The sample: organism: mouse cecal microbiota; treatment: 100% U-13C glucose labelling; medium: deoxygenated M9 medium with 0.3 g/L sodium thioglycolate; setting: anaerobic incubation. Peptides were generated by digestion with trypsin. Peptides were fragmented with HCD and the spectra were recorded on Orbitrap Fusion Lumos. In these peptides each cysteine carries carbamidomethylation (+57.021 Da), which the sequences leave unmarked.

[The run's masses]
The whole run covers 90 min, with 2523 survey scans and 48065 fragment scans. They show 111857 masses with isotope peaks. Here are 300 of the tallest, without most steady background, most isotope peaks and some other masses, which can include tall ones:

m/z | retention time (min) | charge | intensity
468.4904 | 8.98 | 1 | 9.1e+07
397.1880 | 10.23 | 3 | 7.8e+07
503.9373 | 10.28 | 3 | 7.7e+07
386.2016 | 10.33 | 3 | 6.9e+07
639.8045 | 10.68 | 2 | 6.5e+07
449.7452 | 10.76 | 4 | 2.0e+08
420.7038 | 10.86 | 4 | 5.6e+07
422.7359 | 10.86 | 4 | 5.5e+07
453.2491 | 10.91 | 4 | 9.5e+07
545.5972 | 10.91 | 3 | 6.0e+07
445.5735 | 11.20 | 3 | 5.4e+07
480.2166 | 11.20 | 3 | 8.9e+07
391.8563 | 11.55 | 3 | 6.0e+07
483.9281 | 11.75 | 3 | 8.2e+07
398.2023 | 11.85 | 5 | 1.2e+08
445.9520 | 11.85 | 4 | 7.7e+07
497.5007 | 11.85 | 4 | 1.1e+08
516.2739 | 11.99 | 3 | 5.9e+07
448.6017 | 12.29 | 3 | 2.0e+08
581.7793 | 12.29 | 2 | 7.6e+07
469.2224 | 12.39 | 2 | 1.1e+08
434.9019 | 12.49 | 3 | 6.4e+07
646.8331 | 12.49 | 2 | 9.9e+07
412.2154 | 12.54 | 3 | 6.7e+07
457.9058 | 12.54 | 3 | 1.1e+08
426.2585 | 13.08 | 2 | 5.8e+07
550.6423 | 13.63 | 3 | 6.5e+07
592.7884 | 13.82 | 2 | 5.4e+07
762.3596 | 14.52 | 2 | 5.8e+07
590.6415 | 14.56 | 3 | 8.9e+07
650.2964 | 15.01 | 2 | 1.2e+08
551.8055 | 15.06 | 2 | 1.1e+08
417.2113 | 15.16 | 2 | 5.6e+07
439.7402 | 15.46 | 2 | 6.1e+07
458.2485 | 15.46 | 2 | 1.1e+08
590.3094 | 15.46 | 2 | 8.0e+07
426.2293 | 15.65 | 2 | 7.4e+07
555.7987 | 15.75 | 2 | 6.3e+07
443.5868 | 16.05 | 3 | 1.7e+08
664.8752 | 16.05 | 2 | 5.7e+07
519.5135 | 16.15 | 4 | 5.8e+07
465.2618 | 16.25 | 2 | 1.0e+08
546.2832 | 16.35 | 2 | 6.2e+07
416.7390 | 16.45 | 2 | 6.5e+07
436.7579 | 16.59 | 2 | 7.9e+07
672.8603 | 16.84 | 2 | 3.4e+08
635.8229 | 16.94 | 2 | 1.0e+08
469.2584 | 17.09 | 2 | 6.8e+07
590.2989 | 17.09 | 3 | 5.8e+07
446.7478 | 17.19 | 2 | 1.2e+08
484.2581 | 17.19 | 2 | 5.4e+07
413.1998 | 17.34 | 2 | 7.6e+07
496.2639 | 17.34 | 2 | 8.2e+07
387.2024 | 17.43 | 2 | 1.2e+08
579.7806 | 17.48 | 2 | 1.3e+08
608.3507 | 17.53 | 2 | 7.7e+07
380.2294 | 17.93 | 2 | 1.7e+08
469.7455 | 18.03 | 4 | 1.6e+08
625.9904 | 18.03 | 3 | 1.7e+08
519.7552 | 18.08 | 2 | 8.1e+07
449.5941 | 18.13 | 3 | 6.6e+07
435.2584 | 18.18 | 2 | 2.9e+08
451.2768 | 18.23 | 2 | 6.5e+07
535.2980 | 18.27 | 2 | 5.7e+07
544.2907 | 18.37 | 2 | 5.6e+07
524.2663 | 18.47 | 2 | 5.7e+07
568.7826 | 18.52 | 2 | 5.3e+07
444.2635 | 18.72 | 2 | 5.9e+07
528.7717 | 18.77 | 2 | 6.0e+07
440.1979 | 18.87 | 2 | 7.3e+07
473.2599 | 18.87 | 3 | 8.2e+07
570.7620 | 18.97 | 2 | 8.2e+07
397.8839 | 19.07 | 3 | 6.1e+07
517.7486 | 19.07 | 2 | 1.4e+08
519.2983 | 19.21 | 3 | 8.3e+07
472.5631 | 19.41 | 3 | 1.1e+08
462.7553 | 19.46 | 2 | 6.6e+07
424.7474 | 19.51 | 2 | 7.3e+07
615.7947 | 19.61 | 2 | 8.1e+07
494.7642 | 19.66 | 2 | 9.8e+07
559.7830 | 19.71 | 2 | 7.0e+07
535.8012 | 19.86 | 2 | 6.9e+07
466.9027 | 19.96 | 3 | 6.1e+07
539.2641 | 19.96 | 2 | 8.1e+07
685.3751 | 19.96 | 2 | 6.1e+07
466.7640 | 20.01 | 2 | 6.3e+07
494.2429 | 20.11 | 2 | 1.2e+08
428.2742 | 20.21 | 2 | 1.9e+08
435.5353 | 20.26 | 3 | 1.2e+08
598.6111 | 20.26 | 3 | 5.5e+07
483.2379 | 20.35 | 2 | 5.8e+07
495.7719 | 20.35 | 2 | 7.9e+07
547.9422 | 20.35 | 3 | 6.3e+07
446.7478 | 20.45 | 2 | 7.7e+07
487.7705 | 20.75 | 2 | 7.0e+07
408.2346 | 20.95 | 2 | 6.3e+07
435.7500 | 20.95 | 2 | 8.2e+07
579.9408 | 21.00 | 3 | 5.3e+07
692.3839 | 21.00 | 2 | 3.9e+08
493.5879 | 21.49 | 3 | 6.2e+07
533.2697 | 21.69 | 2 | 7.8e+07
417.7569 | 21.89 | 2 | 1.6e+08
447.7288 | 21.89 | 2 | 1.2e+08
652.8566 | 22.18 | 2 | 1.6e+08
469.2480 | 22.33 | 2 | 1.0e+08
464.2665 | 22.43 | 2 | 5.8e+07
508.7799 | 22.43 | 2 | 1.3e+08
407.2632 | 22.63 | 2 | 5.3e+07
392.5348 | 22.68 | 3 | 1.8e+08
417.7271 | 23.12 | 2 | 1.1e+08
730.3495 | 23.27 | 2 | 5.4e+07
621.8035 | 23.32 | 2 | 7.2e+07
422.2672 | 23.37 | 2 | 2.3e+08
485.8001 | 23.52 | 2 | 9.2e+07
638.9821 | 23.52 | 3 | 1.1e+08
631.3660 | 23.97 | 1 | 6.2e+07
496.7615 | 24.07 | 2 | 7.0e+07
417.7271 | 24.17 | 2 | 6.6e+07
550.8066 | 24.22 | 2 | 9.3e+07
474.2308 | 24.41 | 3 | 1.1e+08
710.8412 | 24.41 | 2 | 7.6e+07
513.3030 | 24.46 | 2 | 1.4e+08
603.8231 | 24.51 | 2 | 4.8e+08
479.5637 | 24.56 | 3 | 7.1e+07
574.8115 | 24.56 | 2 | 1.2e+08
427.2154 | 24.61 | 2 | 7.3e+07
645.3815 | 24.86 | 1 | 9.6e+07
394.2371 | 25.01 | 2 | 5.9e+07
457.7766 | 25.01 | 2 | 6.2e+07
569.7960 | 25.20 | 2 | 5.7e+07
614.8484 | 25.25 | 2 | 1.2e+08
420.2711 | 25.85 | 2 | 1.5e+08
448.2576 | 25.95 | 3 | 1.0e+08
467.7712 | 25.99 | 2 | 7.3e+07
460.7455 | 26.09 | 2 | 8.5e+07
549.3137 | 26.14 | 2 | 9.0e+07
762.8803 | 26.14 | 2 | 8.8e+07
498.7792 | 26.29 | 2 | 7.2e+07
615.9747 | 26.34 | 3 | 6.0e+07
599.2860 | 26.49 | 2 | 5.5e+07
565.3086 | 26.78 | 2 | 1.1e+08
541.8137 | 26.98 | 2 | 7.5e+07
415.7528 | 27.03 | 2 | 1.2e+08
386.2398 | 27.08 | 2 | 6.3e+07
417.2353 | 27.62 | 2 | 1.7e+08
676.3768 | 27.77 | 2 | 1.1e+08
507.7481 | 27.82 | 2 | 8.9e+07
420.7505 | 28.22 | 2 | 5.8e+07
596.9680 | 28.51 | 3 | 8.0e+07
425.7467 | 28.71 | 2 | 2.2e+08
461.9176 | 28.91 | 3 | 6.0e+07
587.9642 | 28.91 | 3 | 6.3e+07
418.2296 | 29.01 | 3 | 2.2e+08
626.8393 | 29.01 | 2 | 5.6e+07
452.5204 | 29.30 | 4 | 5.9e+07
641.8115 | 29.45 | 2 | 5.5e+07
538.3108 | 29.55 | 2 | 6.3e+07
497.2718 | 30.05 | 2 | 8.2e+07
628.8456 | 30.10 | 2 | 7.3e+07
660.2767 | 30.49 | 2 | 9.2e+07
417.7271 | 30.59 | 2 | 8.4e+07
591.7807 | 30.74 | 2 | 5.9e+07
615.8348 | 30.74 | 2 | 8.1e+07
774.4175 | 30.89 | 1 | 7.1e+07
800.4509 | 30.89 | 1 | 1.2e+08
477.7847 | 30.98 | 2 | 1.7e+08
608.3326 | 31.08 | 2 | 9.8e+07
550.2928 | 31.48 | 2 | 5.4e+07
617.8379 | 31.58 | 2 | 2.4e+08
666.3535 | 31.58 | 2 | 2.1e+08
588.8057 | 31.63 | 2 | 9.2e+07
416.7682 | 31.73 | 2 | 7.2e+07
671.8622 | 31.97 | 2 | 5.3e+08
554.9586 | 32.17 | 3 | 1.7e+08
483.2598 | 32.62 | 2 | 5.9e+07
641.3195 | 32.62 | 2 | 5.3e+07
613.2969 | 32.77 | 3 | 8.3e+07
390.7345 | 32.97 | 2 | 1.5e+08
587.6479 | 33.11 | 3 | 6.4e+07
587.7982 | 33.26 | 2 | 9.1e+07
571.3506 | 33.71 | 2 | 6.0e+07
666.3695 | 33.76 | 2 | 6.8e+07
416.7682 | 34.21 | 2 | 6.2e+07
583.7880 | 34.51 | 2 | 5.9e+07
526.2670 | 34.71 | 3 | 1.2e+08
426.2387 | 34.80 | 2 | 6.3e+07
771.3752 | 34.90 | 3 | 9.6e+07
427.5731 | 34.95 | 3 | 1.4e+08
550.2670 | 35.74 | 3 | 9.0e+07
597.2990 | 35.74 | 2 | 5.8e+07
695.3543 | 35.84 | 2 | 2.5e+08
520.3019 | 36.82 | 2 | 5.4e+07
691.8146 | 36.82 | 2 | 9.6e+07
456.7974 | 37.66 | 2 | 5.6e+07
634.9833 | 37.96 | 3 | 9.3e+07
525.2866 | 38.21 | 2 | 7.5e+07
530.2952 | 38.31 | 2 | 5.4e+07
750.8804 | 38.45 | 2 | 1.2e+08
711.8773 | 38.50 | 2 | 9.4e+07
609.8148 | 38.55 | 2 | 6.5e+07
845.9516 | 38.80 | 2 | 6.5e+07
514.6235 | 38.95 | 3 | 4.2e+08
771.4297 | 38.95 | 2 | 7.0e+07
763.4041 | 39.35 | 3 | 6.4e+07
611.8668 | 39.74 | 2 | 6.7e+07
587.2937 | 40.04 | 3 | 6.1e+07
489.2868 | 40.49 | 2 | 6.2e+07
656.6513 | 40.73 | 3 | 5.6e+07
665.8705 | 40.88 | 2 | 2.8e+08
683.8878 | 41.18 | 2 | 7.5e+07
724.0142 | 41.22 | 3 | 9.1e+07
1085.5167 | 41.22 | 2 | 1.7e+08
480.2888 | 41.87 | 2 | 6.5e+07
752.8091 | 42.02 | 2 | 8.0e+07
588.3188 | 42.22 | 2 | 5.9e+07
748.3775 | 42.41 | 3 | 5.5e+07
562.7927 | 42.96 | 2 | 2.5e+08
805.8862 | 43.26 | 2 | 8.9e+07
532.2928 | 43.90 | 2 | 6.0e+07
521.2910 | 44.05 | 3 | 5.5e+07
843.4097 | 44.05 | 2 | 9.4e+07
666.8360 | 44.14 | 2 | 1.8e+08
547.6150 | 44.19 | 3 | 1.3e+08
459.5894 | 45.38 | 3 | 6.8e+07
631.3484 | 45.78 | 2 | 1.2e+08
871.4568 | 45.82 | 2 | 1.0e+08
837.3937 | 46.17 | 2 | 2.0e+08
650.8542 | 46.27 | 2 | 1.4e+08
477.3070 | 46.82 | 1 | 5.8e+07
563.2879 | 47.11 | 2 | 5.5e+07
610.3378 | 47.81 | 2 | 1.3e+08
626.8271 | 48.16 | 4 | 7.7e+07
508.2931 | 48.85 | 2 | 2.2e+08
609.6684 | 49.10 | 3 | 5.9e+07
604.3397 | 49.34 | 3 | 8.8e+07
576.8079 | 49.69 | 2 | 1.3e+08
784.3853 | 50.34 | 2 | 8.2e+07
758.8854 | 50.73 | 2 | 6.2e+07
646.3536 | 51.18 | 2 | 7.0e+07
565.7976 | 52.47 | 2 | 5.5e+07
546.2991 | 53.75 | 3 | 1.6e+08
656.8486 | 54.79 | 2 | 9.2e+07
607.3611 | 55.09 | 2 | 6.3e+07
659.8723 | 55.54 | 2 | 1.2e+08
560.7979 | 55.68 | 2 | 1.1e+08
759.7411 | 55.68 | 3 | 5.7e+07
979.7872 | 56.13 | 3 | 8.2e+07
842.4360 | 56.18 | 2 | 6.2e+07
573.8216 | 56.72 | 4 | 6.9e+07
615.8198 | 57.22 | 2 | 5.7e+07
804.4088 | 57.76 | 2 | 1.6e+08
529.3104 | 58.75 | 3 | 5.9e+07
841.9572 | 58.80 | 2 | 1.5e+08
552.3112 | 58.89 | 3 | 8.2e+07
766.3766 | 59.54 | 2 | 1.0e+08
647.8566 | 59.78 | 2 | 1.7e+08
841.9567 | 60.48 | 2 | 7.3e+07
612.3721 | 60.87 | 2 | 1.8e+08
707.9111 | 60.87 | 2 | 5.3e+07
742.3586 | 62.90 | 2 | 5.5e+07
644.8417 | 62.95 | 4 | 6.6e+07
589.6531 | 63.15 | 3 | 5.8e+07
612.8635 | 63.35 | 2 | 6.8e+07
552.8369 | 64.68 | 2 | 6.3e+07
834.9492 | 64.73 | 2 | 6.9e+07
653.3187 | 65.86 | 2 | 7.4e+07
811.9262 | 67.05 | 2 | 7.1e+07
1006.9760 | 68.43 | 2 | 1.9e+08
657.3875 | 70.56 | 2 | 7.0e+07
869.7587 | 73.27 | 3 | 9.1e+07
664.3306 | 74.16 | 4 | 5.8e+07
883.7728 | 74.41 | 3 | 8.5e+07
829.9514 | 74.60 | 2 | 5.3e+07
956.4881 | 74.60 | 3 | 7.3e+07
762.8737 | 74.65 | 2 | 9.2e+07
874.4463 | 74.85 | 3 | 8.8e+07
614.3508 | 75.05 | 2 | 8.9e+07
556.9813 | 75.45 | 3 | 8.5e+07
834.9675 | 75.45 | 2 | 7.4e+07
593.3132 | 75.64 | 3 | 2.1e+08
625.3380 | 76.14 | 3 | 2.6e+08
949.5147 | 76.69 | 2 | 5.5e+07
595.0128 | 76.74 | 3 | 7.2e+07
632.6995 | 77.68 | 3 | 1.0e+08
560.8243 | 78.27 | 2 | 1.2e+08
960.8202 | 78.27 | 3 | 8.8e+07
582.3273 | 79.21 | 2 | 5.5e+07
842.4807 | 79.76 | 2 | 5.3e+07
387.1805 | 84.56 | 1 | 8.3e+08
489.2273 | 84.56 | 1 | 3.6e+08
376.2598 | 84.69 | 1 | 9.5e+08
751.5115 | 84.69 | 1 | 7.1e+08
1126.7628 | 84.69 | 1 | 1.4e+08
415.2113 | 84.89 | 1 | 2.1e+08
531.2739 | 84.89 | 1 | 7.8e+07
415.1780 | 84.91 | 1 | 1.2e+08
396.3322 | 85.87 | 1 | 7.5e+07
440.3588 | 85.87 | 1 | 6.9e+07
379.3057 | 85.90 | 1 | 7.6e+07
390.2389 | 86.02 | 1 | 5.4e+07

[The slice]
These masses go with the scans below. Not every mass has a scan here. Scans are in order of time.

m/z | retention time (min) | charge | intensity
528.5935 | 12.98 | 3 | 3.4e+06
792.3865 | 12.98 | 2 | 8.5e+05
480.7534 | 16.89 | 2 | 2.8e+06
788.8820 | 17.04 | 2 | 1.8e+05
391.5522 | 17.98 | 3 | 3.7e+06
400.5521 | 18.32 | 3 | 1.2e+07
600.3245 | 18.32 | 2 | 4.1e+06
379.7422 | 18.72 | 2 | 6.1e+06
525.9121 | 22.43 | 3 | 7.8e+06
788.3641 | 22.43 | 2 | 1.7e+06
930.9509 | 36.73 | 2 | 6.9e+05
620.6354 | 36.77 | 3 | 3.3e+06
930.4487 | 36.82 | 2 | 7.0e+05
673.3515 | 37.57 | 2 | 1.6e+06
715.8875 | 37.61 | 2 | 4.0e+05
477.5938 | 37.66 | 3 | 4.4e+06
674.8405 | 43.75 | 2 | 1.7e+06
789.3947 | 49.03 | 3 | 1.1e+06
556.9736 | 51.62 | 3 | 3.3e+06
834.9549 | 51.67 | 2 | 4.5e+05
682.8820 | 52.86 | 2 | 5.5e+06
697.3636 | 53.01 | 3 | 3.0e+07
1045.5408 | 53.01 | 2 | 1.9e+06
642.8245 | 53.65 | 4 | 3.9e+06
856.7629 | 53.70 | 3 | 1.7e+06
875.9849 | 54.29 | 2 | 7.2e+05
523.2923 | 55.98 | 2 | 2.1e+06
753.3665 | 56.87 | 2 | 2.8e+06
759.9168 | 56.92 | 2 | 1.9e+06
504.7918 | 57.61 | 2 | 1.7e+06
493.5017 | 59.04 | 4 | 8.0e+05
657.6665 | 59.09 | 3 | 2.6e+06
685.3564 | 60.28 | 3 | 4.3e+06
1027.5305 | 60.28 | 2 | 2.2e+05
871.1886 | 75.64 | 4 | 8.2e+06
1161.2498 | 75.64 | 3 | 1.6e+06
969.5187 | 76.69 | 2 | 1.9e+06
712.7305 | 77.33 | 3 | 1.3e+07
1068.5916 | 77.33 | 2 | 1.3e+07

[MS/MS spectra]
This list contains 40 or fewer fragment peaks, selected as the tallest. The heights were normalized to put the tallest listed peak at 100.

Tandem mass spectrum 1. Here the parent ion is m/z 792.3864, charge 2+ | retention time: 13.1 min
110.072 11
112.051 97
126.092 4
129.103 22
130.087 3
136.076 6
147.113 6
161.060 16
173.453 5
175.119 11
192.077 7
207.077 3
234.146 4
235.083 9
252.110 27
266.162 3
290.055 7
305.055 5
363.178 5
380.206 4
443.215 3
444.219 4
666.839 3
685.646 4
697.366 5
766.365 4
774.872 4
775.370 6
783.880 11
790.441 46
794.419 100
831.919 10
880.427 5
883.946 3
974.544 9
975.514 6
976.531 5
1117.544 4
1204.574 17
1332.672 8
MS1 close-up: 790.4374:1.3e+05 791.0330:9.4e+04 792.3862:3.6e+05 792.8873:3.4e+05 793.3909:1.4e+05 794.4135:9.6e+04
Peptide: NHKSEEEIAEIER, probability 90%
Annotation:
| m/z | ion |
|---|---|
| 175.119 | y1 |
| 1117.544 | y9 |
| 1204.574 | y10 |
| 1332.672 | y11 |
| 666.839 | y11++ |
| 252.110 | b2 |
| 380.206 | b3 |
| 235.083 | b2-NH3 |
| 363.178 | b3-NH3 |
| 783.880 | parent-NH3++ |
| 443.215 | internal EEIA |
| 110.072 | imm. H |

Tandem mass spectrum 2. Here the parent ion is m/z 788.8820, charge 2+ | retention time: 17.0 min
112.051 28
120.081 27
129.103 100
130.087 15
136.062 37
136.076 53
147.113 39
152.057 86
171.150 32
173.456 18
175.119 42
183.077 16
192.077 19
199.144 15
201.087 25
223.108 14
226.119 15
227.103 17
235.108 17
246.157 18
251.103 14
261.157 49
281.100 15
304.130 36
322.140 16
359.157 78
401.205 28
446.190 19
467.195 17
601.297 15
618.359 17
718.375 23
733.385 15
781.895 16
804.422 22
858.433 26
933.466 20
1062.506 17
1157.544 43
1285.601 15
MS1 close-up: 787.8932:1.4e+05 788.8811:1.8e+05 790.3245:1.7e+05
Peptide: KYGAPSDGSLPEEAR, probability 95%
Annotation:
| m/z | ion |
|---|---|
| 175.119 | y1 |
| 246.157 | y2 |
| 601.297 | y5 |
| 401.205 | y7++ |
| 858.433 | y8 |
| 1157.544 | y11 |
| 1285.601 | y13 |
| 226.119 | internal GAP |
| 136.076 | imm. Y |

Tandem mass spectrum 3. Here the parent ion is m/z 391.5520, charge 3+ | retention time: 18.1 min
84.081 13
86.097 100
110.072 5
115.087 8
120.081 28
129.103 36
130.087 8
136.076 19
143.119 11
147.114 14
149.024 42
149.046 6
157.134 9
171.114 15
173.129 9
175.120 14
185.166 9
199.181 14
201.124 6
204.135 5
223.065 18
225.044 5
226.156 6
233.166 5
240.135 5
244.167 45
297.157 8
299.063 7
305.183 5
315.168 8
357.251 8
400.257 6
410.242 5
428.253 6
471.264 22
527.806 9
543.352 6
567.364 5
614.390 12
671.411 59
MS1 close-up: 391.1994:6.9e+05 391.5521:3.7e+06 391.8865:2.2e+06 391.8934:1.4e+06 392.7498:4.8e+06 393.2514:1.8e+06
Peptide: AALLKNDWNK, probability 60%
Annotation:
| m/z | ion |
|---|---|
| 147.114 | y1 |
| 129.103 | y1-H2O |
| 130.087 | y1-NH3 |
| 115.087 | a2 |
| 84.081 | imm. K-NH3 |
| 86.097 | imm. L/I |

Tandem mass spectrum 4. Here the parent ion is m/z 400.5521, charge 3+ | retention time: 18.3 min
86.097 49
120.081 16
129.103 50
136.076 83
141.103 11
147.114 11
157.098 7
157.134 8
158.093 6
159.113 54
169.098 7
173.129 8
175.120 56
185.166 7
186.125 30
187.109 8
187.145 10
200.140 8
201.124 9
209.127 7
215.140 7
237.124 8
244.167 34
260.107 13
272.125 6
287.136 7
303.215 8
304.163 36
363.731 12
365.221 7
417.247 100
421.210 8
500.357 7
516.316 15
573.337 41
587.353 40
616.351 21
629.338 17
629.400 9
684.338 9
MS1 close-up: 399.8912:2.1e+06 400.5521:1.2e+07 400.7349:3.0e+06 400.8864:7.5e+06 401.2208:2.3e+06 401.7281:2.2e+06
Peptide: AKYTYGVLER, probability 98%
Annotation:
| m/z | ion |
|---|---|
| 175.120 | y1 |
| 304.163 | y2 |
| 417.247 | y3 |
| 209.127 | y3++ |
| 516.316 | y4 |
| 573.337 | y5 |
| 200.140 | b2 |
| 684.338 | b6 |
| 158.093 | y1-NH3 |
| 287.136 | y2-NH3 |
| 129.103 | internal GV-CO |
| 157.098 | internal GV |
| 421.210 | internal TYGV |
| 86.097 | imm. L/I |
| 136.076 | imm. Y |

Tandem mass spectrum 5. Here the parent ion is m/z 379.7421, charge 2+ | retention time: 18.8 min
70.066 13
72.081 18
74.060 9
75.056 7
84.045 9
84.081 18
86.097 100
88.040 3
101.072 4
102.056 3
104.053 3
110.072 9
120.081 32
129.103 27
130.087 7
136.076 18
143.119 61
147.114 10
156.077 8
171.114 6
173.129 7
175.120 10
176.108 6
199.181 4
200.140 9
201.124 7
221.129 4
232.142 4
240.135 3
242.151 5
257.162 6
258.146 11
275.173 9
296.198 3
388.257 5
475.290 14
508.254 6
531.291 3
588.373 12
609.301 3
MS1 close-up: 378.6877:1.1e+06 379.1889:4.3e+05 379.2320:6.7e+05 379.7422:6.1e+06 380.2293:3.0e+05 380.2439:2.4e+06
Peptide: none found

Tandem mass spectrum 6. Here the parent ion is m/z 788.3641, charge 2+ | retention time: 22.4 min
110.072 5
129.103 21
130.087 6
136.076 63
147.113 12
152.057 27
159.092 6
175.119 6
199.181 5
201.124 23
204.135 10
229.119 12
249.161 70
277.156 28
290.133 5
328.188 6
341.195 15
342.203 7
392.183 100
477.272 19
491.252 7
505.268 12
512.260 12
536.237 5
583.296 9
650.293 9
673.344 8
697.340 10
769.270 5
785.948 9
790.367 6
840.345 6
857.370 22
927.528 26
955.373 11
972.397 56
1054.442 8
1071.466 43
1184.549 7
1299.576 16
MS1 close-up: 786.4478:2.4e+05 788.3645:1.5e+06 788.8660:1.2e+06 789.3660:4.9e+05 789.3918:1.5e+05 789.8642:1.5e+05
Peptide: YLDIVDCNAGNHGK, probability 99%
Annotation:
| m/z | ion |
|---|---|
| 147.113 | y1 |
| 204.135 | y2 |
| 341.195 | y3 |
| 512.260 | y5 |
| 583.296 | y6 |
| 697.340 | y7 |
| 857.370 | y8 |
| 972.397 | y9 |
| 1071.466 | y10 |
| 536.237 | y10++ |
| 1184.549 | y11 |
| 1299.576 | y12 |
| 650.293 | y12++ |
| 277.156 | b2 |
| 392.183 | b3 |
| 505.268 | b4 |
| 129.103 | y1-H2O |
| 130.087 | y1-NH3 |
| 840.345 | y8-NH3 |
| 955.373 | y9-NH3 |
| 1054.442 | y10-NH3 |
| 249.161 | a2 |
| 477.272 | a4 |
| 201.124 | internal LD-CO |
| 229.119 | internal LD |
| 328.188 | internal DIV |
| 342.203 | internal LDI |
| 110.072 | imm. H |
| 136.076 | imm. Y |

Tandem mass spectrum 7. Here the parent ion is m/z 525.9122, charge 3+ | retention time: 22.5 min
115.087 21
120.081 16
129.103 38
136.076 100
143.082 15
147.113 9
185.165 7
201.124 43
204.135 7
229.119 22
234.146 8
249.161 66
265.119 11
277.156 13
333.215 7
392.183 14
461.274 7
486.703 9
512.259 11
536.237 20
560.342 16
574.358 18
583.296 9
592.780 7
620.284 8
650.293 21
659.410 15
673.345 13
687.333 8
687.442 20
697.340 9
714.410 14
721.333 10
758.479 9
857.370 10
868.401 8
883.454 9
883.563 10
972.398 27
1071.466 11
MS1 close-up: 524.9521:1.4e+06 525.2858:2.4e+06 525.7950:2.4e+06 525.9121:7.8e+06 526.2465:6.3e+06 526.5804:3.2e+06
The same neutral mass as scan 6, at another charge and at about the same time. Shared peaks include that scan's y5, y6, y7, y8, y9, y10, y10++ and y12++.
Peptide: YLDIVDCNAGNHGK, probability 99%
Annotation:
| m/z | ion |
|---|---|
| 147.113 | y1 |
| 204.135 | y2 |
| 512.259 | y5 |
| 583.296 | y6 |
| 697.340 | y7 |
| 857.370 | y8 |
| 972.398 | y9 |
| 486.703 | y9++ |
| 1071.466 | y10 |
| 536.237 | y10++ |
| 592.780 | y11++ |
| 650.293 | y12++ |
| 277.156 | b2 |
| 392.183 | b3 |
| 129.103 | y1-H2O |
| 249.161 | a2 |
| 201.124 | internal LD-CO |
| 229.119 | internal LD |
| 136.076 | imm. Y |

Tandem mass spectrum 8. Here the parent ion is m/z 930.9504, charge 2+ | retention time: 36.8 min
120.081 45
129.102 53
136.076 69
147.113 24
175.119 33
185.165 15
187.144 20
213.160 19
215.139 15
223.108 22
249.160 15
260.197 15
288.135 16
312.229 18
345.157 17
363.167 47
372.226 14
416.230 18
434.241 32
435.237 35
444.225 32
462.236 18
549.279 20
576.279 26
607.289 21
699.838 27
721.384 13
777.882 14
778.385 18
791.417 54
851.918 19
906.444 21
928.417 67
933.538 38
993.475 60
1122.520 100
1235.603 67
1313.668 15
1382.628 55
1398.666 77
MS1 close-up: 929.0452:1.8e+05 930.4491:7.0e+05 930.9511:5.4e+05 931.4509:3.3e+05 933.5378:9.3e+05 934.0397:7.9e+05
Peptide: GTFGVYIESDGGKNPYR picked at isotope +1, probability 99%
Annotation:
| m/z | ion |
|---|---|
| 175.119 | y1 |
| 435.237 | y3 |
| 549.279 | y4 |
| 791.417 | y7 |
| 906.444 | y8 |
| 993.475 | y9 |
| 1122.520 | y10 |
| 1235.603 | y11 |
| 1398.666 | y12 |
| 699.838 | y12++ |
| 777.882 | y14++ |
| 363.167 | b4 |
| 462.236 | b5 |
| 288.135 | b3-H2O |
| 345.157 | b4-H2O |
| 444.225 | b5-H2O |
| 607.289 | b6-H2O |
| 434.241 | a5 |
| 120.081 | imm. F |
| 136.076 | imm. Y |
| 778.385 | y14++ isotope |

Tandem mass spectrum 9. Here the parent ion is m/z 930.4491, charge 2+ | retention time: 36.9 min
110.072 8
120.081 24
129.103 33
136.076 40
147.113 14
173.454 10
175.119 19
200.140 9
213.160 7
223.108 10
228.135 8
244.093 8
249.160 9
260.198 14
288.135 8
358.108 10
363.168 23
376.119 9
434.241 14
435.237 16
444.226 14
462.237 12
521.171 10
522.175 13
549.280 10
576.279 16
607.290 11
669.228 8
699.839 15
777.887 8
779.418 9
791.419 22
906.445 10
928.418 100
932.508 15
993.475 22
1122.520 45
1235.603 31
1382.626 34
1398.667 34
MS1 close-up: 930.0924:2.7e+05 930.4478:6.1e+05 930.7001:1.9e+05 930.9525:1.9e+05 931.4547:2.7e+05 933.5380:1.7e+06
Peptide: GTFGVYIESDGGKNPYR, probability 99%
Annotation:
| m/z | ion |
|---|---|
| 175.119 | y1 |
| 435.237 | y3 |
| 549.280 | y4 |
| 791.419 | y7 |
| 906.445 | y8 |
| 993.475 | y9 |
| 1122.520 | y10 |
| 1235.603 | y11 |
| 1398.667 | y12 |
| 699.839 | y12++ |
| 777.887 | y14++ |
| 363.168 | b4 |
| 462.237 | b5 |
| 288.135 | b3-H2O |
| 444.226 | b5-H2O |
| 607.290 | b6-H2O |
| 434.241 | a5 |
| 120.081 | imm. F |
| 136.076 | imm. Y |

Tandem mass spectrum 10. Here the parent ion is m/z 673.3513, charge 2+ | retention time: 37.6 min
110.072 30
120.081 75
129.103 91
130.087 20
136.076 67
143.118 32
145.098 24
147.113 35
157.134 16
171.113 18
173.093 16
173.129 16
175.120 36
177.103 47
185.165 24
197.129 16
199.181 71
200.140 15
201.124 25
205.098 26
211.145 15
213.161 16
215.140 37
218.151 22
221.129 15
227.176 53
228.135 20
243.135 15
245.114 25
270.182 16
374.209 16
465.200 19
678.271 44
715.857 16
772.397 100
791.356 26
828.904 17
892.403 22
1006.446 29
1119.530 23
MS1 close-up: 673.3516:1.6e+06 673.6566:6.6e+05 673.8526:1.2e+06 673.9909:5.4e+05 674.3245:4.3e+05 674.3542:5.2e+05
Peptide: ILLNTLGDDESR, probability 99%
Annotation:
| m/z | ion |
|---|---|
| 175.120 | y1 |
| 678.271 | y6 |
| 791.356 | y7 |
| 892.403 | y8 |
| 1006.446 | y9 |
| 1119.530 | y10 |
| 227.176 | b2 |
| 199.181 | a2 |

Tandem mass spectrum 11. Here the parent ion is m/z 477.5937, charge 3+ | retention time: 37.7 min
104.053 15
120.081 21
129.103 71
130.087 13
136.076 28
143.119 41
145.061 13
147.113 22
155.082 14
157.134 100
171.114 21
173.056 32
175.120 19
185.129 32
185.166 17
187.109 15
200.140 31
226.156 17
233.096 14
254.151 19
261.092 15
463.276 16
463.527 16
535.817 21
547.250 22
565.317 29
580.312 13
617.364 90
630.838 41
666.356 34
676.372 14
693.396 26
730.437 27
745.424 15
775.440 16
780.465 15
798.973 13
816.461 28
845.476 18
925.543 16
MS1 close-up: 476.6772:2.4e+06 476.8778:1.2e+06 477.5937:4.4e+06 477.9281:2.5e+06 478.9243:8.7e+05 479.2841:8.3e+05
Peptide: VAMAEIALKEAER, probability 99%
Annotation:
| m/z | ion |
|---|---|
| 175.120 | y1 |
| 745.424 | y6 |
| 816.461 | y7 |
| 565.317 | y10++ |
| 630.838 | y11++ |
| 666.356 | y12++ |
| 171.114 | b2 |
| 143.119 | a2 |
| 104.053 | imm. M |

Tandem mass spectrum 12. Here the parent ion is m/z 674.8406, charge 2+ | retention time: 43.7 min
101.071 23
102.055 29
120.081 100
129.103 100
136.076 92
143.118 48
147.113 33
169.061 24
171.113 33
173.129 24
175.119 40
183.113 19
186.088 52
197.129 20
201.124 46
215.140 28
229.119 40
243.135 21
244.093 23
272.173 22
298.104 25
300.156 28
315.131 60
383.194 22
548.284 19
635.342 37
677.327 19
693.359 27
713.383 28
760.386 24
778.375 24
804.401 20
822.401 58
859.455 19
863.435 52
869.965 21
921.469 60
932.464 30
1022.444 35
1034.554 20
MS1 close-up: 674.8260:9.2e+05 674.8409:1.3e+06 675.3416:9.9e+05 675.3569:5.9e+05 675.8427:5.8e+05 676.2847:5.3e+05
Peptide: ANELVEFENGVK, probability 99%
Annotation:
| m/z | ion |
|---|---|
| 147.113 | y1 |
| 693.359 | y6 |
| 822.401 | y7 |
| 921.469 | y8 |
| 1034.554 | y9 |
| 186.088 | b2 |
| 315.131 | b3 |
| 129.103 | y1-H2O |
| 169.061 | b2-NH3 |
| 298.104 | b3-NH3 |
| 102.055 | imm. E |
| 120.081 | imm. F |

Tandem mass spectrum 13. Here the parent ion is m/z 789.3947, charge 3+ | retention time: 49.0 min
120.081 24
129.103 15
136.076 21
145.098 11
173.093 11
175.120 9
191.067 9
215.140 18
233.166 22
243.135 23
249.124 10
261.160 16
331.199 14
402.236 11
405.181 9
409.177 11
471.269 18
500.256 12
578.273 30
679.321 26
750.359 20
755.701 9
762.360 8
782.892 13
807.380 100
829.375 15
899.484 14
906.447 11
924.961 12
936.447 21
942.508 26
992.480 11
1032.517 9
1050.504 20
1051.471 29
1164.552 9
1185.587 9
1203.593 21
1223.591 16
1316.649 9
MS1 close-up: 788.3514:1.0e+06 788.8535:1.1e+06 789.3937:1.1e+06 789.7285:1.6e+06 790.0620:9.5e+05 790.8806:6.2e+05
Peptide: TAMTILADKEEIGSVGATGMQSR, probability 99%
Annotation:
| m/z | ion |
|---|---|
| 175.120 | y1 |
| 578.273 | y5 |
| 679.321 | y6 |
| 750.359 | y7 |
| 807.380 | y8 |
| 906.447 | y9 |
| 1050.504 | y11 |
| 924.961 | y18++ |
| 173.093 | b2 |
| 405.181 | b4 |
| 1203.593 | b11 |
| 500.256 | b5-H2O |
| 1185.587 | b11-H2O |
| 145.098 | a2 |
| 215.140 | internal TI |
| 243.135 | internal EI |

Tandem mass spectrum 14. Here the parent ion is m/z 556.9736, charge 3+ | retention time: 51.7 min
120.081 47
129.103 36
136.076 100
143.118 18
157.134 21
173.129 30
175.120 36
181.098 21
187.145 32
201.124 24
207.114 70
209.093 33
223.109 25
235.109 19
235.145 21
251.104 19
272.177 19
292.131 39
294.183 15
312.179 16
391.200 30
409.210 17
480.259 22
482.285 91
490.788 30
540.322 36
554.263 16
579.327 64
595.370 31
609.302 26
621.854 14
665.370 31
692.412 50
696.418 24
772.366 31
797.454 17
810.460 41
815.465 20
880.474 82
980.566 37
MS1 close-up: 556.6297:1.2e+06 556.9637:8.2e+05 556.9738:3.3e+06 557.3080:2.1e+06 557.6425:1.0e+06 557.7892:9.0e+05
Peptide: EPISYVGLNTIGLHR, probability 99%
Annotation:
| m/z | ion |
|---|---|
| 175.120 | y1 |
| 312.179 | y2 |
| 482.285 | y4 |
| 595.370 | y5 |
| 696.418 | y6 |
| 810.460 | y7 |
| 980.566 | y9 |
| 490.788 | y9++ |
| 540.322 | y10++ |
| 621.854 | y11++ |
| 665.370 | y12++ |
| 209.093 | b2-H2O |
| 409.210 | b4-H2O |
| 136.076 | imm. Y |
Likely co-fragmented peptide: AYGMLGALYR, 2+, precursor 557.79. Ions: b2 235.109, b3 292.131, y5 579.327, y6 692.412, y8 880.474

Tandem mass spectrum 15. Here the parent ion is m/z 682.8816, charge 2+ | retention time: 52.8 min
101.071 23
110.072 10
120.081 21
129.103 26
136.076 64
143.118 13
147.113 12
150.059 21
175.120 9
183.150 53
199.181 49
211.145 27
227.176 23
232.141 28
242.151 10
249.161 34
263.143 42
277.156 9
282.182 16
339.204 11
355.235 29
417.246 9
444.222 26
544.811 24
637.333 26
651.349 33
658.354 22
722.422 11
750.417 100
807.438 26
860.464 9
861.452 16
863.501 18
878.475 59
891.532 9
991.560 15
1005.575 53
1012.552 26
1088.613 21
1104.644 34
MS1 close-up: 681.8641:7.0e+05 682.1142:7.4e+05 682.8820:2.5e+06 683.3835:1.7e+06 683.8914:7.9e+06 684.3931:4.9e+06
Peptide: LYPLAGIGYGNVK, probability 99%
Annotation:
| m/z | ion |
|---|---|
| 147.113 | y1 |
| 417.246 | y4 |
| 637.333 | y6 |
| 750.417 | y7 |
| 807.438 | y8 |
| 878.475 | y9 |
| 991.560 | y10 |
| 1088.613 | y11 |
| 544.811 | y11++ |
| 277.156 | b2 |
| 129.103 | y1-H2O |
| 861.452 | y9-NH3 |
| 249.161 | a2 |
| 242.151 | internal LAG |
| 282.182 | internal PLA |
| 339.204 | internal PLAG |
| 355.235 | internal LAGI |
| 136.076 | imm. Y |

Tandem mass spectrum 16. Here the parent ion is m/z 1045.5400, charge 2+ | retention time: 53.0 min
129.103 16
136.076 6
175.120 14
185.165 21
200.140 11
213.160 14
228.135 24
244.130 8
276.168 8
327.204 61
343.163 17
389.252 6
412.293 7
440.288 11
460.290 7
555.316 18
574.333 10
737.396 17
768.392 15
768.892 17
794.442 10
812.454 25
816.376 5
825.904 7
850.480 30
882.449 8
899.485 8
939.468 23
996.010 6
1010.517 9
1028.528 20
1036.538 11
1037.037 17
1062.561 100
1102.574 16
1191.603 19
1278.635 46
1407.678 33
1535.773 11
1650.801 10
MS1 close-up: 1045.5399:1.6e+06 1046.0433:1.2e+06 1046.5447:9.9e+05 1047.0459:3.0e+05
Peptide: VINLDKESEPDIYNAITR, probability 99%
Annotation:
| m/z | ion |
|---|---|
| 175.120 | y1 |
| 276.168 | y2 |
| 389.252 | y3 |
| 460.290 | y4 |
| 574.333 | y5 |
| 737.396 | y6 |
| 850.480 | y7 |
| 1062.561 | y9 |
| 1191.603 | y10 |
| 1278.635 | y11 |
| 1407.678 | y12 |
| 1535.773 | y13 |
| 768.392 | y13++ |
| 1650.801 | y14 |
| 825.904 | y14++ |
| 882.449 | y15++ |
| 939.468 | y16++ |
| 996.010 | y17++ |
| 213.160 | b2 |
| 327.204 | b3 |
| 440.288 | b4 |
| 555.316 | b5 |
| 812.454 | b7 |
| 899.485 | b8 |
| 1028.528 | b9 |
| 794.442 | b7-H2O |
| 1010.517 | b9-H2O |
| 185.165 | a2 |
| 412.293 | a4 |
| 1036.538 | parent-H2O++ |
| 1037.037 | parent-NH3++ |
| 200.140 | internal IN-CO |
| 228.135 | internal IN |
| 244.130 | internal DK |
| 343.163 | internal NLD |
| 136.076 | imm. Y |
| 768.892 | y13++ isotope |

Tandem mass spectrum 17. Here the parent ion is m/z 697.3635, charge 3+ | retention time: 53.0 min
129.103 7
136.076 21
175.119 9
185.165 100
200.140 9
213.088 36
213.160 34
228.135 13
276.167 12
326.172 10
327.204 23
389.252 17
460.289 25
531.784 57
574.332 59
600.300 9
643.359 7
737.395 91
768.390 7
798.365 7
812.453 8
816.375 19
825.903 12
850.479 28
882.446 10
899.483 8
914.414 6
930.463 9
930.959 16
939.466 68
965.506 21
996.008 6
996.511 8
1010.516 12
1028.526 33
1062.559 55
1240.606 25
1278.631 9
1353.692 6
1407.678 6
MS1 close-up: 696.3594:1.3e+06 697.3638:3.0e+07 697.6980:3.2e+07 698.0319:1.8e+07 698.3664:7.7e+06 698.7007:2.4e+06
Same neutral mass as scan 16, at another charge and at about the same time. The peaks in common include scan 16's y9, y11, y12, y13++, y14++, y15++, y16++ and y17++.
Peptide: VINLDKESEPDIYNAITR, probability 99%
Annotation:
| m/z | ion |
|---|---|
| 175.119 | y1 |
| 276.167 | y2 |
| 389.252 | y3 |
| 460.289 | y4 |
| 574.332 | y5 |
| 737.395 | y6 |
| 850.479 | y7 |
| 965.506 | y8 |
| 1062.559 | y9 |
| 531.784 | y9++ |
| 1278.631 | y11 |
| 1407.678 | y12 |
| 768.390 | y13++ |
| 825.903 | y14++ |
| 882.446 | y15++ |
| 939.466 | y16++ |
| 996.008 | y17++ |
| 213.160 | b2 |
| 327.204 | b3 |
| 812.453 | b7 |
| 899.483 | b8 |
| 1028.526 | b9 |
| 1240.606 | b11 |
| 1353.692 | b12 |
| 930.463 | y16-H2O++ |
| 930.959 | y16-NH3++ |
| 1010.516 | b9-H2O |
| 185.165 | a2 |
| 200.140 | internal IN-CO |
| 213.088 | internal PD |
| 228.135 | internal IN |
| 326.172 | internal PDI |
| 136.076 | imm. Y |
| 996.511 | y17++ isotope |

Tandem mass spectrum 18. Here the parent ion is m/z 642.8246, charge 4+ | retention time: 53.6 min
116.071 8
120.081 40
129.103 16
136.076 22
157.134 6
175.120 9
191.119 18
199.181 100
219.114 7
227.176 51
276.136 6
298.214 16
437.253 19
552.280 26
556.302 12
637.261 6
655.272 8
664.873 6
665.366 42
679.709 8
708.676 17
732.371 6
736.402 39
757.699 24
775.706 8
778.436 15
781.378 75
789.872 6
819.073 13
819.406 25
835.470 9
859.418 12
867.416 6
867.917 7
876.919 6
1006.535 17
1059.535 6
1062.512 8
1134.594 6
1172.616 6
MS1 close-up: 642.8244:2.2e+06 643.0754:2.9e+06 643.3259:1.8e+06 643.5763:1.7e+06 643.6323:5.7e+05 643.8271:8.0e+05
Peptide: LLAFGADKDMEDKQGNVALDYVR, probability 99%
Annotation:
| m/z | ion |
|---|---|
| 175.120 | y1 |
| 437.253 | y3 |
| 552.280 | y4 |
| 665.366 | y5 |
| 736.402 | y6 |
| 835.470 | y7 |
| 1006.535 | y9 |
| 1134.594 | y10 |
| 819.406 | y14++ |
| 876.919 | y15++ |
| 708.676 | y19+++ |
| 757.699 | y20+++ |
| 781.378 | y21+++ |
| 819.073 | y22+++ |
| 227.176 | b2 |
| 298.214 | b3 |
| 867.416 | b16++ |
| 867.917 | y15-H2O++ |
| 199.181 | a2 |
| 191.119 | internal AF-CO |
| 219.114 | internal AF |
| 276.136 | internal AFG |
| 120.081 | imm. F |
| 136.076 | imm. Y |

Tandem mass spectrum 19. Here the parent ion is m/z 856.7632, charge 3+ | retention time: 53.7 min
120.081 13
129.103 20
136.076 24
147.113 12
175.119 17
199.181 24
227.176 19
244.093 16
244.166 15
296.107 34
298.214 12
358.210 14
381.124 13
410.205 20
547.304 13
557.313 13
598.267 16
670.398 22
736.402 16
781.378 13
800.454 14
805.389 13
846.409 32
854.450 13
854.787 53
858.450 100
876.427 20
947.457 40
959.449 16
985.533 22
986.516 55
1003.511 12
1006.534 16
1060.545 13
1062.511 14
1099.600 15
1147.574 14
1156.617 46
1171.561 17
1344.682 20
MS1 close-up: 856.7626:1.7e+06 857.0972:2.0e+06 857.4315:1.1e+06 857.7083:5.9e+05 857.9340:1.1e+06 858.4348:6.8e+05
The same neutral mass as scan 18, at another charge and at about the same time. Recurring here: that scan's b2, b3, y1, y6, y9 and y21+++.
Peptide: LLAFGADKDMEDKQGNVALDYVR, probability 90%
Annotation:
| m/z | ion |
|---|---|
| 175.119 | y1 |
| 736.402 | y6 |
| 1006.534 | y9 |
| 1171.561 | y21++ |
| 781.378 | y21+++ |
| 227.176 | b2 |
| 298.214 | b3 |
| 199.181 | a2 |
| 120.081 | imm. F |
| 136.076 | imm. Y |

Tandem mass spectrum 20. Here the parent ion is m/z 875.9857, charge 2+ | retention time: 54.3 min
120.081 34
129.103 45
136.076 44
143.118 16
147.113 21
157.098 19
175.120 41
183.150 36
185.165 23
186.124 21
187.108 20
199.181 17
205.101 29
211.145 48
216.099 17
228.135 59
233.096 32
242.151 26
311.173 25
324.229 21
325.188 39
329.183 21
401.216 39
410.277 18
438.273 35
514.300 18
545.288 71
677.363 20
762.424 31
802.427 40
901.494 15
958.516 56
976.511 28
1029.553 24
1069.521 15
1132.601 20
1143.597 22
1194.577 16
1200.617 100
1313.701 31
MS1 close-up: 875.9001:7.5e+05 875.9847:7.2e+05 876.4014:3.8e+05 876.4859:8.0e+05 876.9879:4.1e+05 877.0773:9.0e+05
Peptide: INPLIGNAGVSAVPMAAR, probability 99%
Annotation:
| m/z | ion |
|---|---|
| 175.120 | y1 |
| 545.288 | y5 |
| 802.427 | y8 |
| 901.494 | y9 |
| 958.516 | y10 |
| 1029.553 | y11 |
| 1143.597 | y12 |
| 1200.617 | y13 |
| 1313.701 | y14 |
| 762.424 | y16++ |
| 228.135 | b2 |
| 325.188 | b3 |
| 438.273 | b4 |
| 410.277 | a4 |
| 129.103 | internal GV-CO |
| 157.098 | internal GV |
| 183.150 | internal PL-CO |
| 187.108 | internal VS |
| 211.145 | internal PL |
| 324.229 | internal PLI |

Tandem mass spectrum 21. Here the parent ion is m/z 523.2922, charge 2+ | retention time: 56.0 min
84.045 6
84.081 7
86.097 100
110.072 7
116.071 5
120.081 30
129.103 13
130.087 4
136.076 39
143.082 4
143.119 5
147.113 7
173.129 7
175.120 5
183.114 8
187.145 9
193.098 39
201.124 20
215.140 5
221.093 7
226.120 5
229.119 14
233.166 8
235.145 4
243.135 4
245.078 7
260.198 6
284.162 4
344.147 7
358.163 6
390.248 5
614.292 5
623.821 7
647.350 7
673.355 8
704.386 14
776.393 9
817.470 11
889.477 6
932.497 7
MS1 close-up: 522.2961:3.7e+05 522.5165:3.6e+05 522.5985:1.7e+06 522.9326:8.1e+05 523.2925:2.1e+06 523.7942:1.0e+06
Peptide: LDISDLELK, probability 90%
Annotation:
| m/z | ion |
|---|---|
| 147.113 | y1 |
| 260.198 | y2 |
| 704.386 | y6 |
| 817.470 | y7 |
| 932.497 | y8 |
| 229.119 | b2 |
| 129.103 | y1-H2O |
| 130.087 | y1-NH3 |
| 201.124 | a2 |
| 358.163 | internal DLE |
| 84.045 | imm. E-H2O |
| 84.081 | imm. K-NH3 |
| 86.097 | imm. L/I |

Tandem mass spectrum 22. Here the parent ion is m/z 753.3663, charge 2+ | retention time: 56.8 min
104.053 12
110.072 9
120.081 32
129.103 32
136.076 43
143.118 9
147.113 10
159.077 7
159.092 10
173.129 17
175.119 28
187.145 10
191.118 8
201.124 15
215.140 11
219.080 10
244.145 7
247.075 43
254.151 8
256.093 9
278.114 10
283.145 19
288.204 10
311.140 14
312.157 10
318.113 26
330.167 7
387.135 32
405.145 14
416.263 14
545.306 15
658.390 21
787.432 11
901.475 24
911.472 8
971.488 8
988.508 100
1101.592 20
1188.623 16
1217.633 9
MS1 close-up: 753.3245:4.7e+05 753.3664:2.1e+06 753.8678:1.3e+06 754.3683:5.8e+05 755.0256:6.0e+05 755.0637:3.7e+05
Peptide: MDASISNELEQLR, probability 99%
Annotation:
| m/z | ion |
|---|---|
| 175.119 | y1 |
| 288.204 | y2 |
| 416.263 | y3 |
| 545.306 | y4 |
| 658.390 | y5 |
| 787.432 | y6 |
| 901.475 | y7 |
| 988.508 | y8 |
| 1101.592 | y9 |
| 1188.623 | y10 |
| 247.075 | b2 |
| 318.113 | b3 |
| 405.145 | b4 |
| 971.488 | y8-NH3 |
| 387.135 | b4-H2O |
| 219.080 | a2 |
| 159.077 | internal AS |
| 173.129 | internal SI-CO |
| 201.124 | internal SI |
| 104.053 | imm. M |

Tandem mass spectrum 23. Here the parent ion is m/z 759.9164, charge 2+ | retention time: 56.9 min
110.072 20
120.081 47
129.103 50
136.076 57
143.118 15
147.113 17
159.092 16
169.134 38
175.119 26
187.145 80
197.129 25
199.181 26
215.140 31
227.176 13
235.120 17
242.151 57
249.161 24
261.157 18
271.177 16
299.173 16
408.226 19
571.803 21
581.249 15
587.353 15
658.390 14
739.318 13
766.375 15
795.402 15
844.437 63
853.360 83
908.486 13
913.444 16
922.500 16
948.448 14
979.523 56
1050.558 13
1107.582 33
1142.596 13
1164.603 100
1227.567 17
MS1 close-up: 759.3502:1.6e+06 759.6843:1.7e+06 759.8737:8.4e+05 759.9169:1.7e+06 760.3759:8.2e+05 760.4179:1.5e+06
Peptide: AGIIGGAGYTAGELLR, probability 98%
Annotation:
| m/z | ion |
|---|---|
| 175.119 | y1 |
| 587.353 | y5 |
| 658.390 | y6 |
| 922.500 | y8 |
| 979.523 | y9 |
| 1050.558 | y10 |
| 1107.582 | y11 |
| 1164.603 | y12 |
| 242.151 | b3 |
| 271.177 | y2-NH3 |
| 299.173 | internal IGGA |
| 136.076 | imm. Y |
Likely co-fragmented peptide: HEGAWTGNPVANEFTEQFNK, 3+, precursor 759.35. Ions: y1 147.113, y2 261.157, y3 408.226, b5 581.249, b7 739.318, y6 766.375, b8 853.360, y7 913.444, y10 1227.567

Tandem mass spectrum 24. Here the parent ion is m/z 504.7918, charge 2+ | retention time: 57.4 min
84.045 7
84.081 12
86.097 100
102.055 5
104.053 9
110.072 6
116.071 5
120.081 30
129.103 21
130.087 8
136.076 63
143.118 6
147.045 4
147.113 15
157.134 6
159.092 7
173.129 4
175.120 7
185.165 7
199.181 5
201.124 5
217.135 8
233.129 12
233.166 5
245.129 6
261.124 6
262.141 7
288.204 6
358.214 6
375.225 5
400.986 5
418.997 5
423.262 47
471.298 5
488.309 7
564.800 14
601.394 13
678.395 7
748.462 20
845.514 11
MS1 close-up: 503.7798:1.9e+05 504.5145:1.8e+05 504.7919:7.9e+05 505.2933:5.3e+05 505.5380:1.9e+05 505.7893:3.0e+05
Peptide: YPFLLIDK, probability 99%
Annotation:
| m/z | ion |
|---|---|
| 147.113 | y1 |
| 262.141 | y2 |
| 375.225 | y3 |
| 488.309 | y4 |
| 601.394 | y5 |
| 748.462 | y6 |
| 845.514 | y7 |
| 423.262 | y7++ |
| 261.124 | b2 |
| 129.103 | y1-H2O |
| 130.087 | y1-NH3 |
| 233.129 | a2 |
| 217.135 | internal PF-CO |
| 245.129 | internal PF |
| 358.214 | internal PFL |
| 471.298 | internal PFLL |
| 84.081 | imm. K-NH3 |
| 86.097 | imm. L/I |
| 120.081 | imm. F |
| 136.076 | imm. Y |

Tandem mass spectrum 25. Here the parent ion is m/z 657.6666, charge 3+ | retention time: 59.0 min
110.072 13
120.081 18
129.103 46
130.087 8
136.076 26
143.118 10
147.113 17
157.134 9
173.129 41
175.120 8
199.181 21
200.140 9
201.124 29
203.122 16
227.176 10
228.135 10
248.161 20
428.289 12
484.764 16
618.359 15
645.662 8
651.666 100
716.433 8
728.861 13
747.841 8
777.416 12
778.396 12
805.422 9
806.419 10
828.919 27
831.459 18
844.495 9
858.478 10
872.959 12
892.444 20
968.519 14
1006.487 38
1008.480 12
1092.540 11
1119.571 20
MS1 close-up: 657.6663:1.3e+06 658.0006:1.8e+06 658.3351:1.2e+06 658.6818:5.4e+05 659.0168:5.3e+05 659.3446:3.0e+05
Peptide: EGKTVEEVMHDAANVLTK, probability 90%
Annotation:
| m/z | ion |
|---|---|
| 147.113 | y1 |
| 248.161 | y2 |
| 716.433 | y7 |
| 831.459 | y8 |
| 968.519 | y9 |
| 484.764 | y9++ |
| 728.861 | y13++ |
| 778.396 | y14++ |
| 828.919 | y15++ |
| 129.103 | y1-H2O |
| 130.087 | y1-NH3 |
| 651.666 | parent-H2O+++ |
| 110.072 | imm. H |

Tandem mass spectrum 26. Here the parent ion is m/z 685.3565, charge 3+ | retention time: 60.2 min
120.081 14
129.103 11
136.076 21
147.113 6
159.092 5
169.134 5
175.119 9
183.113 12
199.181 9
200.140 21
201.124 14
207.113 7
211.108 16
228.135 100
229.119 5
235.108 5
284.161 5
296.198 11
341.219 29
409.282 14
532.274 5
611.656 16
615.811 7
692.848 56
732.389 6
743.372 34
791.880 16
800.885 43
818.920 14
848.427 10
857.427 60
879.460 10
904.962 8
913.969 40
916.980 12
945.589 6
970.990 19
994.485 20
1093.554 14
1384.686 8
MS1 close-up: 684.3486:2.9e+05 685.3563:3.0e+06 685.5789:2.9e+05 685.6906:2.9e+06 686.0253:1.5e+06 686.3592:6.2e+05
Peptide: INLIDTPGHVDFTVEVER, probability 50% / INIIDTPGHVDFTVEVER, probability 50%
These differ only by I and L, which have the same mass.
Annotation under the best match:
| m/z | ion |
|---|---|
| 175.119 | y1 |
| 532.274 | y4 |
| 732.389 | y6 |
| 879.460 | y7 |
| 994.485 | y8 |
| 1093.554 | y9 |
| 615.811 | y10++ |
| 1384.686 | y12 |
| 692.848 | y12++ |
| 743.372 | y13++ |
| 800.885 | y14++ |
| 857.427 | y15++ |
| 913.969 | y16++ |
| 970.990 | y17++ |
| 228.135 | b2 |
| 341.219 | b3 |
| 791.880 | y14-H2O++ |
| 848.427 | y15-H2O++ |
| 904.962 | y16-H2O++ |
| 211.108 | b2-NH3 |
| 200.140 | a2 |
| 183.113 | internal TV-H2O |
| 201.124 | internal TV |
| 229.119 | internal ID |
| 120.081 | imm. F |

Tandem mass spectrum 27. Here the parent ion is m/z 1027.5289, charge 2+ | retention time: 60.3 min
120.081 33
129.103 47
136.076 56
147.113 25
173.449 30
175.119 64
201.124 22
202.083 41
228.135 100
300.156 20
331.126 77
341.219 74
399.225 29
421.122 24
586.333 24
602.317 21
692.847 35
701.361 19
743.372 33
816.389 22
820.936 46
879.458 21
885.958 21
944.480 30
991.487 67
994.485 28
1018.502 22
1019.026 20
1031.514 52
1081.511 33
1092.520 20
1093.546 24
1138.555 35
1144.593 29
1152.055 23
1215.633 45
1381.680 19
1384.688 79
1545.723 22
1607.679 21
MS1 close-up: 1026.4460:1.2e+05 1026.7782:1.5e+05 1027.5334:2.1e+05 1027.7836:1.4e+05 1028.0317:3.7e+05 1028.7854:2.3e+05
Peptide: INLIDTPGHVDFTVEVER, probability 45% / INIIDTPGHVDFTVEVER, probability 45%
These differ only by I and L, which have the same mass.
Annotation under the best match:
| m/z | ion |
|---|---|
| 175.119 | y1 |
| 879.458 | y7 |
| 994.485 | y8 |
| 1093.546 | y9 |
| 1384.688 | y12 |
| 692.847 | y12++ |
| 743.372 | y13++ |
| 228.135 | b2 |
| 341.219 | b3 |
| 944.480 | b9-NH3 |
| 1019.026 | parent-NH3++ |
| 120.081 | imm. F |

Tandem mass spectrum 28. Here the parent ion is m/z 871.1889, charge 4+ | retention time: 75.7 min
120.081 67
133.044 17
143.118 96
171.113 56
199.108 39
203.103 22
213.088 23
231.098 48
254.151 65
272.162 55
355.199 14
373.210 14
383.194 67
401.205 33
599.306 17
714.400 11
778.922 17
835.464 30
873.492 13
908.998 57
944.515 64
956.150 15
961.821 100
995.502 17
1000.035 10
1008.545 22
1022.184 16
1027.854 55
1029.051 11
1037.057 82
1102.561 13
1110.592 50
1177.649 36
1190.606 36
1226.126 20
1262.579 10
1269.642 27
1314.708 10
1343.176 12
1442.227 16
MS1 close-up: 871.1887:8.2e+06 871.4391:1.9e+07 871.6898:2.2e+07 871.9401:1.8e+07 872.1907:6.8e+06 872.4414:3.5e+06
Peptide: GITEPTPTFSACFGQAFLELHPTKYAEELVK, probability 99%
Annotation:
| m/z | ion |
|---|---|
| 1177.649 | y10 |
| 1314.708 | y11 |
| 714.400 | y12++ |
| 778.922 | y13++ |
| 835.464 | y14++ |
| 908.998 | y15++ |
| 944.515 | y16++ |
| 1008.545 | y17++ |
| 1037.057 | y18++ |
| 1110.592 | y19++ |
| 1190.606 | y20++ |
| 1226.126 | y21++ |
| 1269.642 | y22++ |
| 1343.176 | y23++ |
| 1442.227 | y25++ |
| 961.821 | y25+++ |
| 995.502 | y26+++ |
| 1027.854 | y27+++ |
| 171.113 | b2 |
| 272.162 | b3 |
| 401.205 | b4 |
| 599.306 | b6 |
| 1262.579 | b12 |
| 1000.035 | y17-NH3++ |
| 254.151 | b3-H2O |
| 383.194 | b4-H2O |
| 143.118 | a2 |
| 373.210 | a4 |
| 199.108 | internal PT |
| 203.103 | internal TE-CO |
| 213.088 | internal TE-H2O |
| 231.098 | internal TE |
| 120.081 | imm. F |
| 133.044 | imm. C(cam) |

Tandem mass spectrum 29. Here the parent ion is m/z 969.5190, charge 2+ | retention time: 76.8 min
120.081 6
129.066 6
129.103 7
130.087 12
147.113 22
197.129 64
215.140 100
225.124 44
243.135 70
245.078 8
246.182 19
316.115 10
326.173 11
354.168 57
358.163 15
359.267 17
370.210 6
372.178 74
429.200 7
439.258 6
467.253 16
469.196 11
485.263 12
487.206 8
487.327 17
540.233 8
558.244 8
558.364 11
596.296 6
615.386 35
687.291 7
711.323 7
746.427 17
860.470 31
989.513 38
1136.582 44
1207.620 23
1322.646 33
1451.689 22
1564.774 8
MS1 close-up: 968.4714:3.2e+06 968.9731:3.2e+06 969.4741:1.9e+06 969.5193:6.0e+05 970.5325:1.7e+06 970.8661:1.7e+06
Peptide: unknown
Seems to contain ions of: EIELEDAFENMGAQLVK, 2+, precursor 968.47. Ions: y1 147.113, b2 243.135, y2 246.182, y3 359.267, b3 372.178, b4 485.263, y4 487.327, y5 558.364, y6 615.386, y7 746.427, y8 860.470, y9 989.513, y10 1136.582, y11 1207.620, y12 1322.646, y13 1451.689, y14 1564.774

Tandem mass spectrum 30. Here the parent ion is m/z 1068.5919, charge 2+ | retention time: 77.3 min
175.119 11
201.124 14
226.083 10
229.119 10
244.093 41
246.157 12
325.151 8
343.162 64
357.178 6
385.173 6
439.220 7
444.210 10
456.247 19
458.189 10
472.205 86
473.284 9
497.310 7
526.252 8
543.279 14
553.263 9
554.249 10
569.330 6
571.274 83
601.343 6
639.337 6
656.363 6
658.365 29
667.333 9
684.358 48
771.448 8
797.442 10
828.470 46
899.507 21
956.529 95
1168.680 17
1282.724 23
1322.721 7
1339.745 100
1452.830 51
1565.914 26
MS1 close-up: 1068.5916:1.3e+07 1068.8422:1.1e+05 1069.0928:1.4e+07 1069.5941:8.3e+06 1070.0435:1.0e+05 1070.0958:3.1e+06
Peptide: DINEVIIGNVIGAGLGQNIAR, probability 99%
Annotation:
| m/z | ion |
|---|---|
| 175.119 | y1 |
| 246.157 | y2 |
| 473.284 | y4 |
| 601.343 | y5 |
| 658.365 | y6 |
| 771.448 | y7 |
| 828.470 | y8 |
| 899.507 | y9 |
| 956.529 | y10 |
| 1168.680 | y12 |
| 1282.724 | y13 |
| 1339.745 | y14 |
| 1452.830 | y15 |
| 1565.914 | y16 |
| 229.119 | b2 |
| 343.162 | b3 |
| 472.205 | b4 |
| 571.274 | b5 |
| 684.358 | b6 |
| 797.442 | b7 |
| 1322.721 | y14-NH3 |
| 325.151 | b3-H2O |
| 553.263 | b5-H2O |
| 554.249 | b5-NH3 |
| 667.333 | b6-NH3 |
| 201.124 | a2 |
| 444.210 | a4 |
| 543.279 | a5 |
| 656.363 | a6 |
| 226.083 | internal NE-H2O |
| 244.093 | internal NE |
| 357.178 | internal INE |
| 456.247 | internal INEV |

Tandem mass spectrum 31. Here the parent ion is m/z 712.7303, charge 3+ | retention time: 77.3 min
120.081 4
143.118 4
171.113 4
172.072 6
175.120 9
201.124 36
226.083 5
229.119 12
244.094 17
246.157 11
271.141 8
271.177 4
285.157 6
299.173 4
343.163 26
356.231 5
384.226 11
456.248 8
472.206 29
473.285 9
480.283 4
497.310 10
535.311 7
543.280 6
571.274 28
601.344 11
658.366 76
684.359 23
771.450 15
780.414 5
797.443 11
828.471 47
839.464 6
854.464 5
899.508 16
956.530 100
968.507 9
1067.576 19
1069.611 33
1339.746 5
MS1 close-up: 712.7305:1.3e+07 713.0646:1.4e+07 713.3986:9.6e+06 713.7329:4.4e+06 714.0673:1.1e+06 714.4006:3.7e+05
The same neutral mass as scan 30, at another charge and at about the same time. The peaks in common include that scan's y4, y5, y6, y7, y8, y9, y10 and y14.
Peptide: DINEVIIGNVIGAGLGQNIAR, probability 99%
Annotation:
| m/z | ion |
|---|---|
| 175.120 | y1 |
| 246.157 | y2 |
| 473.285 | y4 |
| 601.344 | y5 |
| 658.366 | y6 |
| 771.450 | y7 |
| 828.471 | y8 |
| 899.508 | y9 |
| 956.530 | y10 |
| 1069.611 | y11 |
| 535.311 | y11++ |
| 1339.746 | y14 |
| 229.119 | b2 |
| 343.163 | b3 |
| 472.206 | b4 |
| 571.274 | b5 |
| 684.359 | b6 |
| 797.443 | b7 |
| 854.464 | b8 |
| 968.507 | b9 |
| 1067.576 | b10 |
| 780.414 | b7-NH3 |
| 201.124 | a2 |
| 543.280 | a5 |
| 143.118 | internal IG-CO |
| 171.113 | internal IG |
| 172.072 | internal GN |
| 226.083 | internal NE-H2O |
| 244.094 | internal NE |
| 271.141 | internal GNV |
| 285.157 | internal IGN |
| 299.173 | internal LGQ |
| 384.226 | internal IGNV |
| 456.248 | internal INEV |

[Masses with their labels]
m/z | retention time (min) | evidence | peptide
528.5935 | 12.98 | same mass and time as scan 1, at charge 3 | NHKSEEEIAEIER
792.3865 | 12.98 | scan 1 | NHKSEEEIAEIER
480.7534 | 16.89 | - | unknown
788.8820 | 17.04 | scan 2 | KYGAPSDGSLPEEAR
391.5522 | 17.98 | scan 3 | AALLKNDWNK (uncertain)
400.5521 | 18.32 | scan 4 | AKYTYGVLER
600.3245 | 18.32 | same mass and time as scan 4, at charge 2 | AKYTYGVLER
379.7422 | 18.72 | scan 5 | unknown
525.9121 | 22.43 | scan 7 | YLDIVDCNAGNHGK
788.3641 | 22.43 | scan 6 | YLDIVDCNAGNHGK
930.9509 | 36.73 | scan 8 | GTFGVYIESDGGKNPYR picked at isotope +1
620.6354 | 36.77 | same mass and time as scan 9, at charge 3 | GTFGVYIESDGGKNPYR
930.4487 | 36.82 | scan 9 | GTFGVYIESDGGKNPYR
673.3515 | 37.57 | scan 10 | ILLNTLGDDESR
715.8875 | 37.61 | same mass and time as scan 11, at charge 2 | VAMAEIALKEAER
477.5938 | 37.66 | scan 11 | VAMAEIALKEAER
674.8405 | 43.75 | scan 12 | ANELVEFENGVK
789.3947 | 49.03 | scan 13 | TAMTILADKEEIGSVGATGMQSR
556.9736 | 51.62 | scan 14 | EPISYVGLNTIGLHR
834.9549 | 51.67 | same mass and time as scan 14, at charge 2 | EPISYVGLNTIGLHR
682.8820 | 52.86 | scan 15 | LYPLAGIGYGNVK
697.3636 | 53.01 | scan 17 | VINLDKESEPDIYNAITR
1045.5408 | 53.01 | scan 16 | VINLDKESEPDIYNAITR
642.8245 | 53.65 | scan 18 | LLAFGADKDMEDKQGNVALDYVR
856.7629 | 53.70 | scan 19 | LLAFGADKDMEDKQGNVALDYVR
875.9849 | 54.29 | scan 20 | INPLIGNAGVSAVPMAAR
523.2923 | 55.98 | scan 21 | LDISDLELK
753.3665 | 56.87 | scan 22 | MDASISNELEQLR
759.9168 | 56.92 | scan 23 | AGIIGGAGYTAGELLR
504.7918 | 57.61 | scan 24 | YPFLLIDK
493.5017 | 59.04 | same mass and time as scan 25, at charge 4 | EGKTVEEVMHDAANVLTK
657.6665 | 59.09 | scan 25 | EGKTVEEVMHDAANVLTK
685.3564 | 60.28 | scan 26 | INLIDTPGHVDFTVEVER (I or L uncertain)
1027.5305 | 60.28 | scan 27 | INLIDTPGHVDFTVEVER (I or L uncertain)
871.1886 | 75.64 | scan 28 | GITEPTPTFSACFGQAFLELHPTKYAEELVK
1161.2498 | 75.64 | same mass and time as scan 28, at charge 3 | GITEPTPTFSACFGQAFLELHPTKYAEELVK
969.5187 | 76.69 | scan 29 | unknown
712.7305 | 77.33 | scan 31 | DINEVIIGNVIGAGLGQNIAR
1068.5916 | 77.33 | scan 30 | DINEVIIGNVIGAGLGQNIAR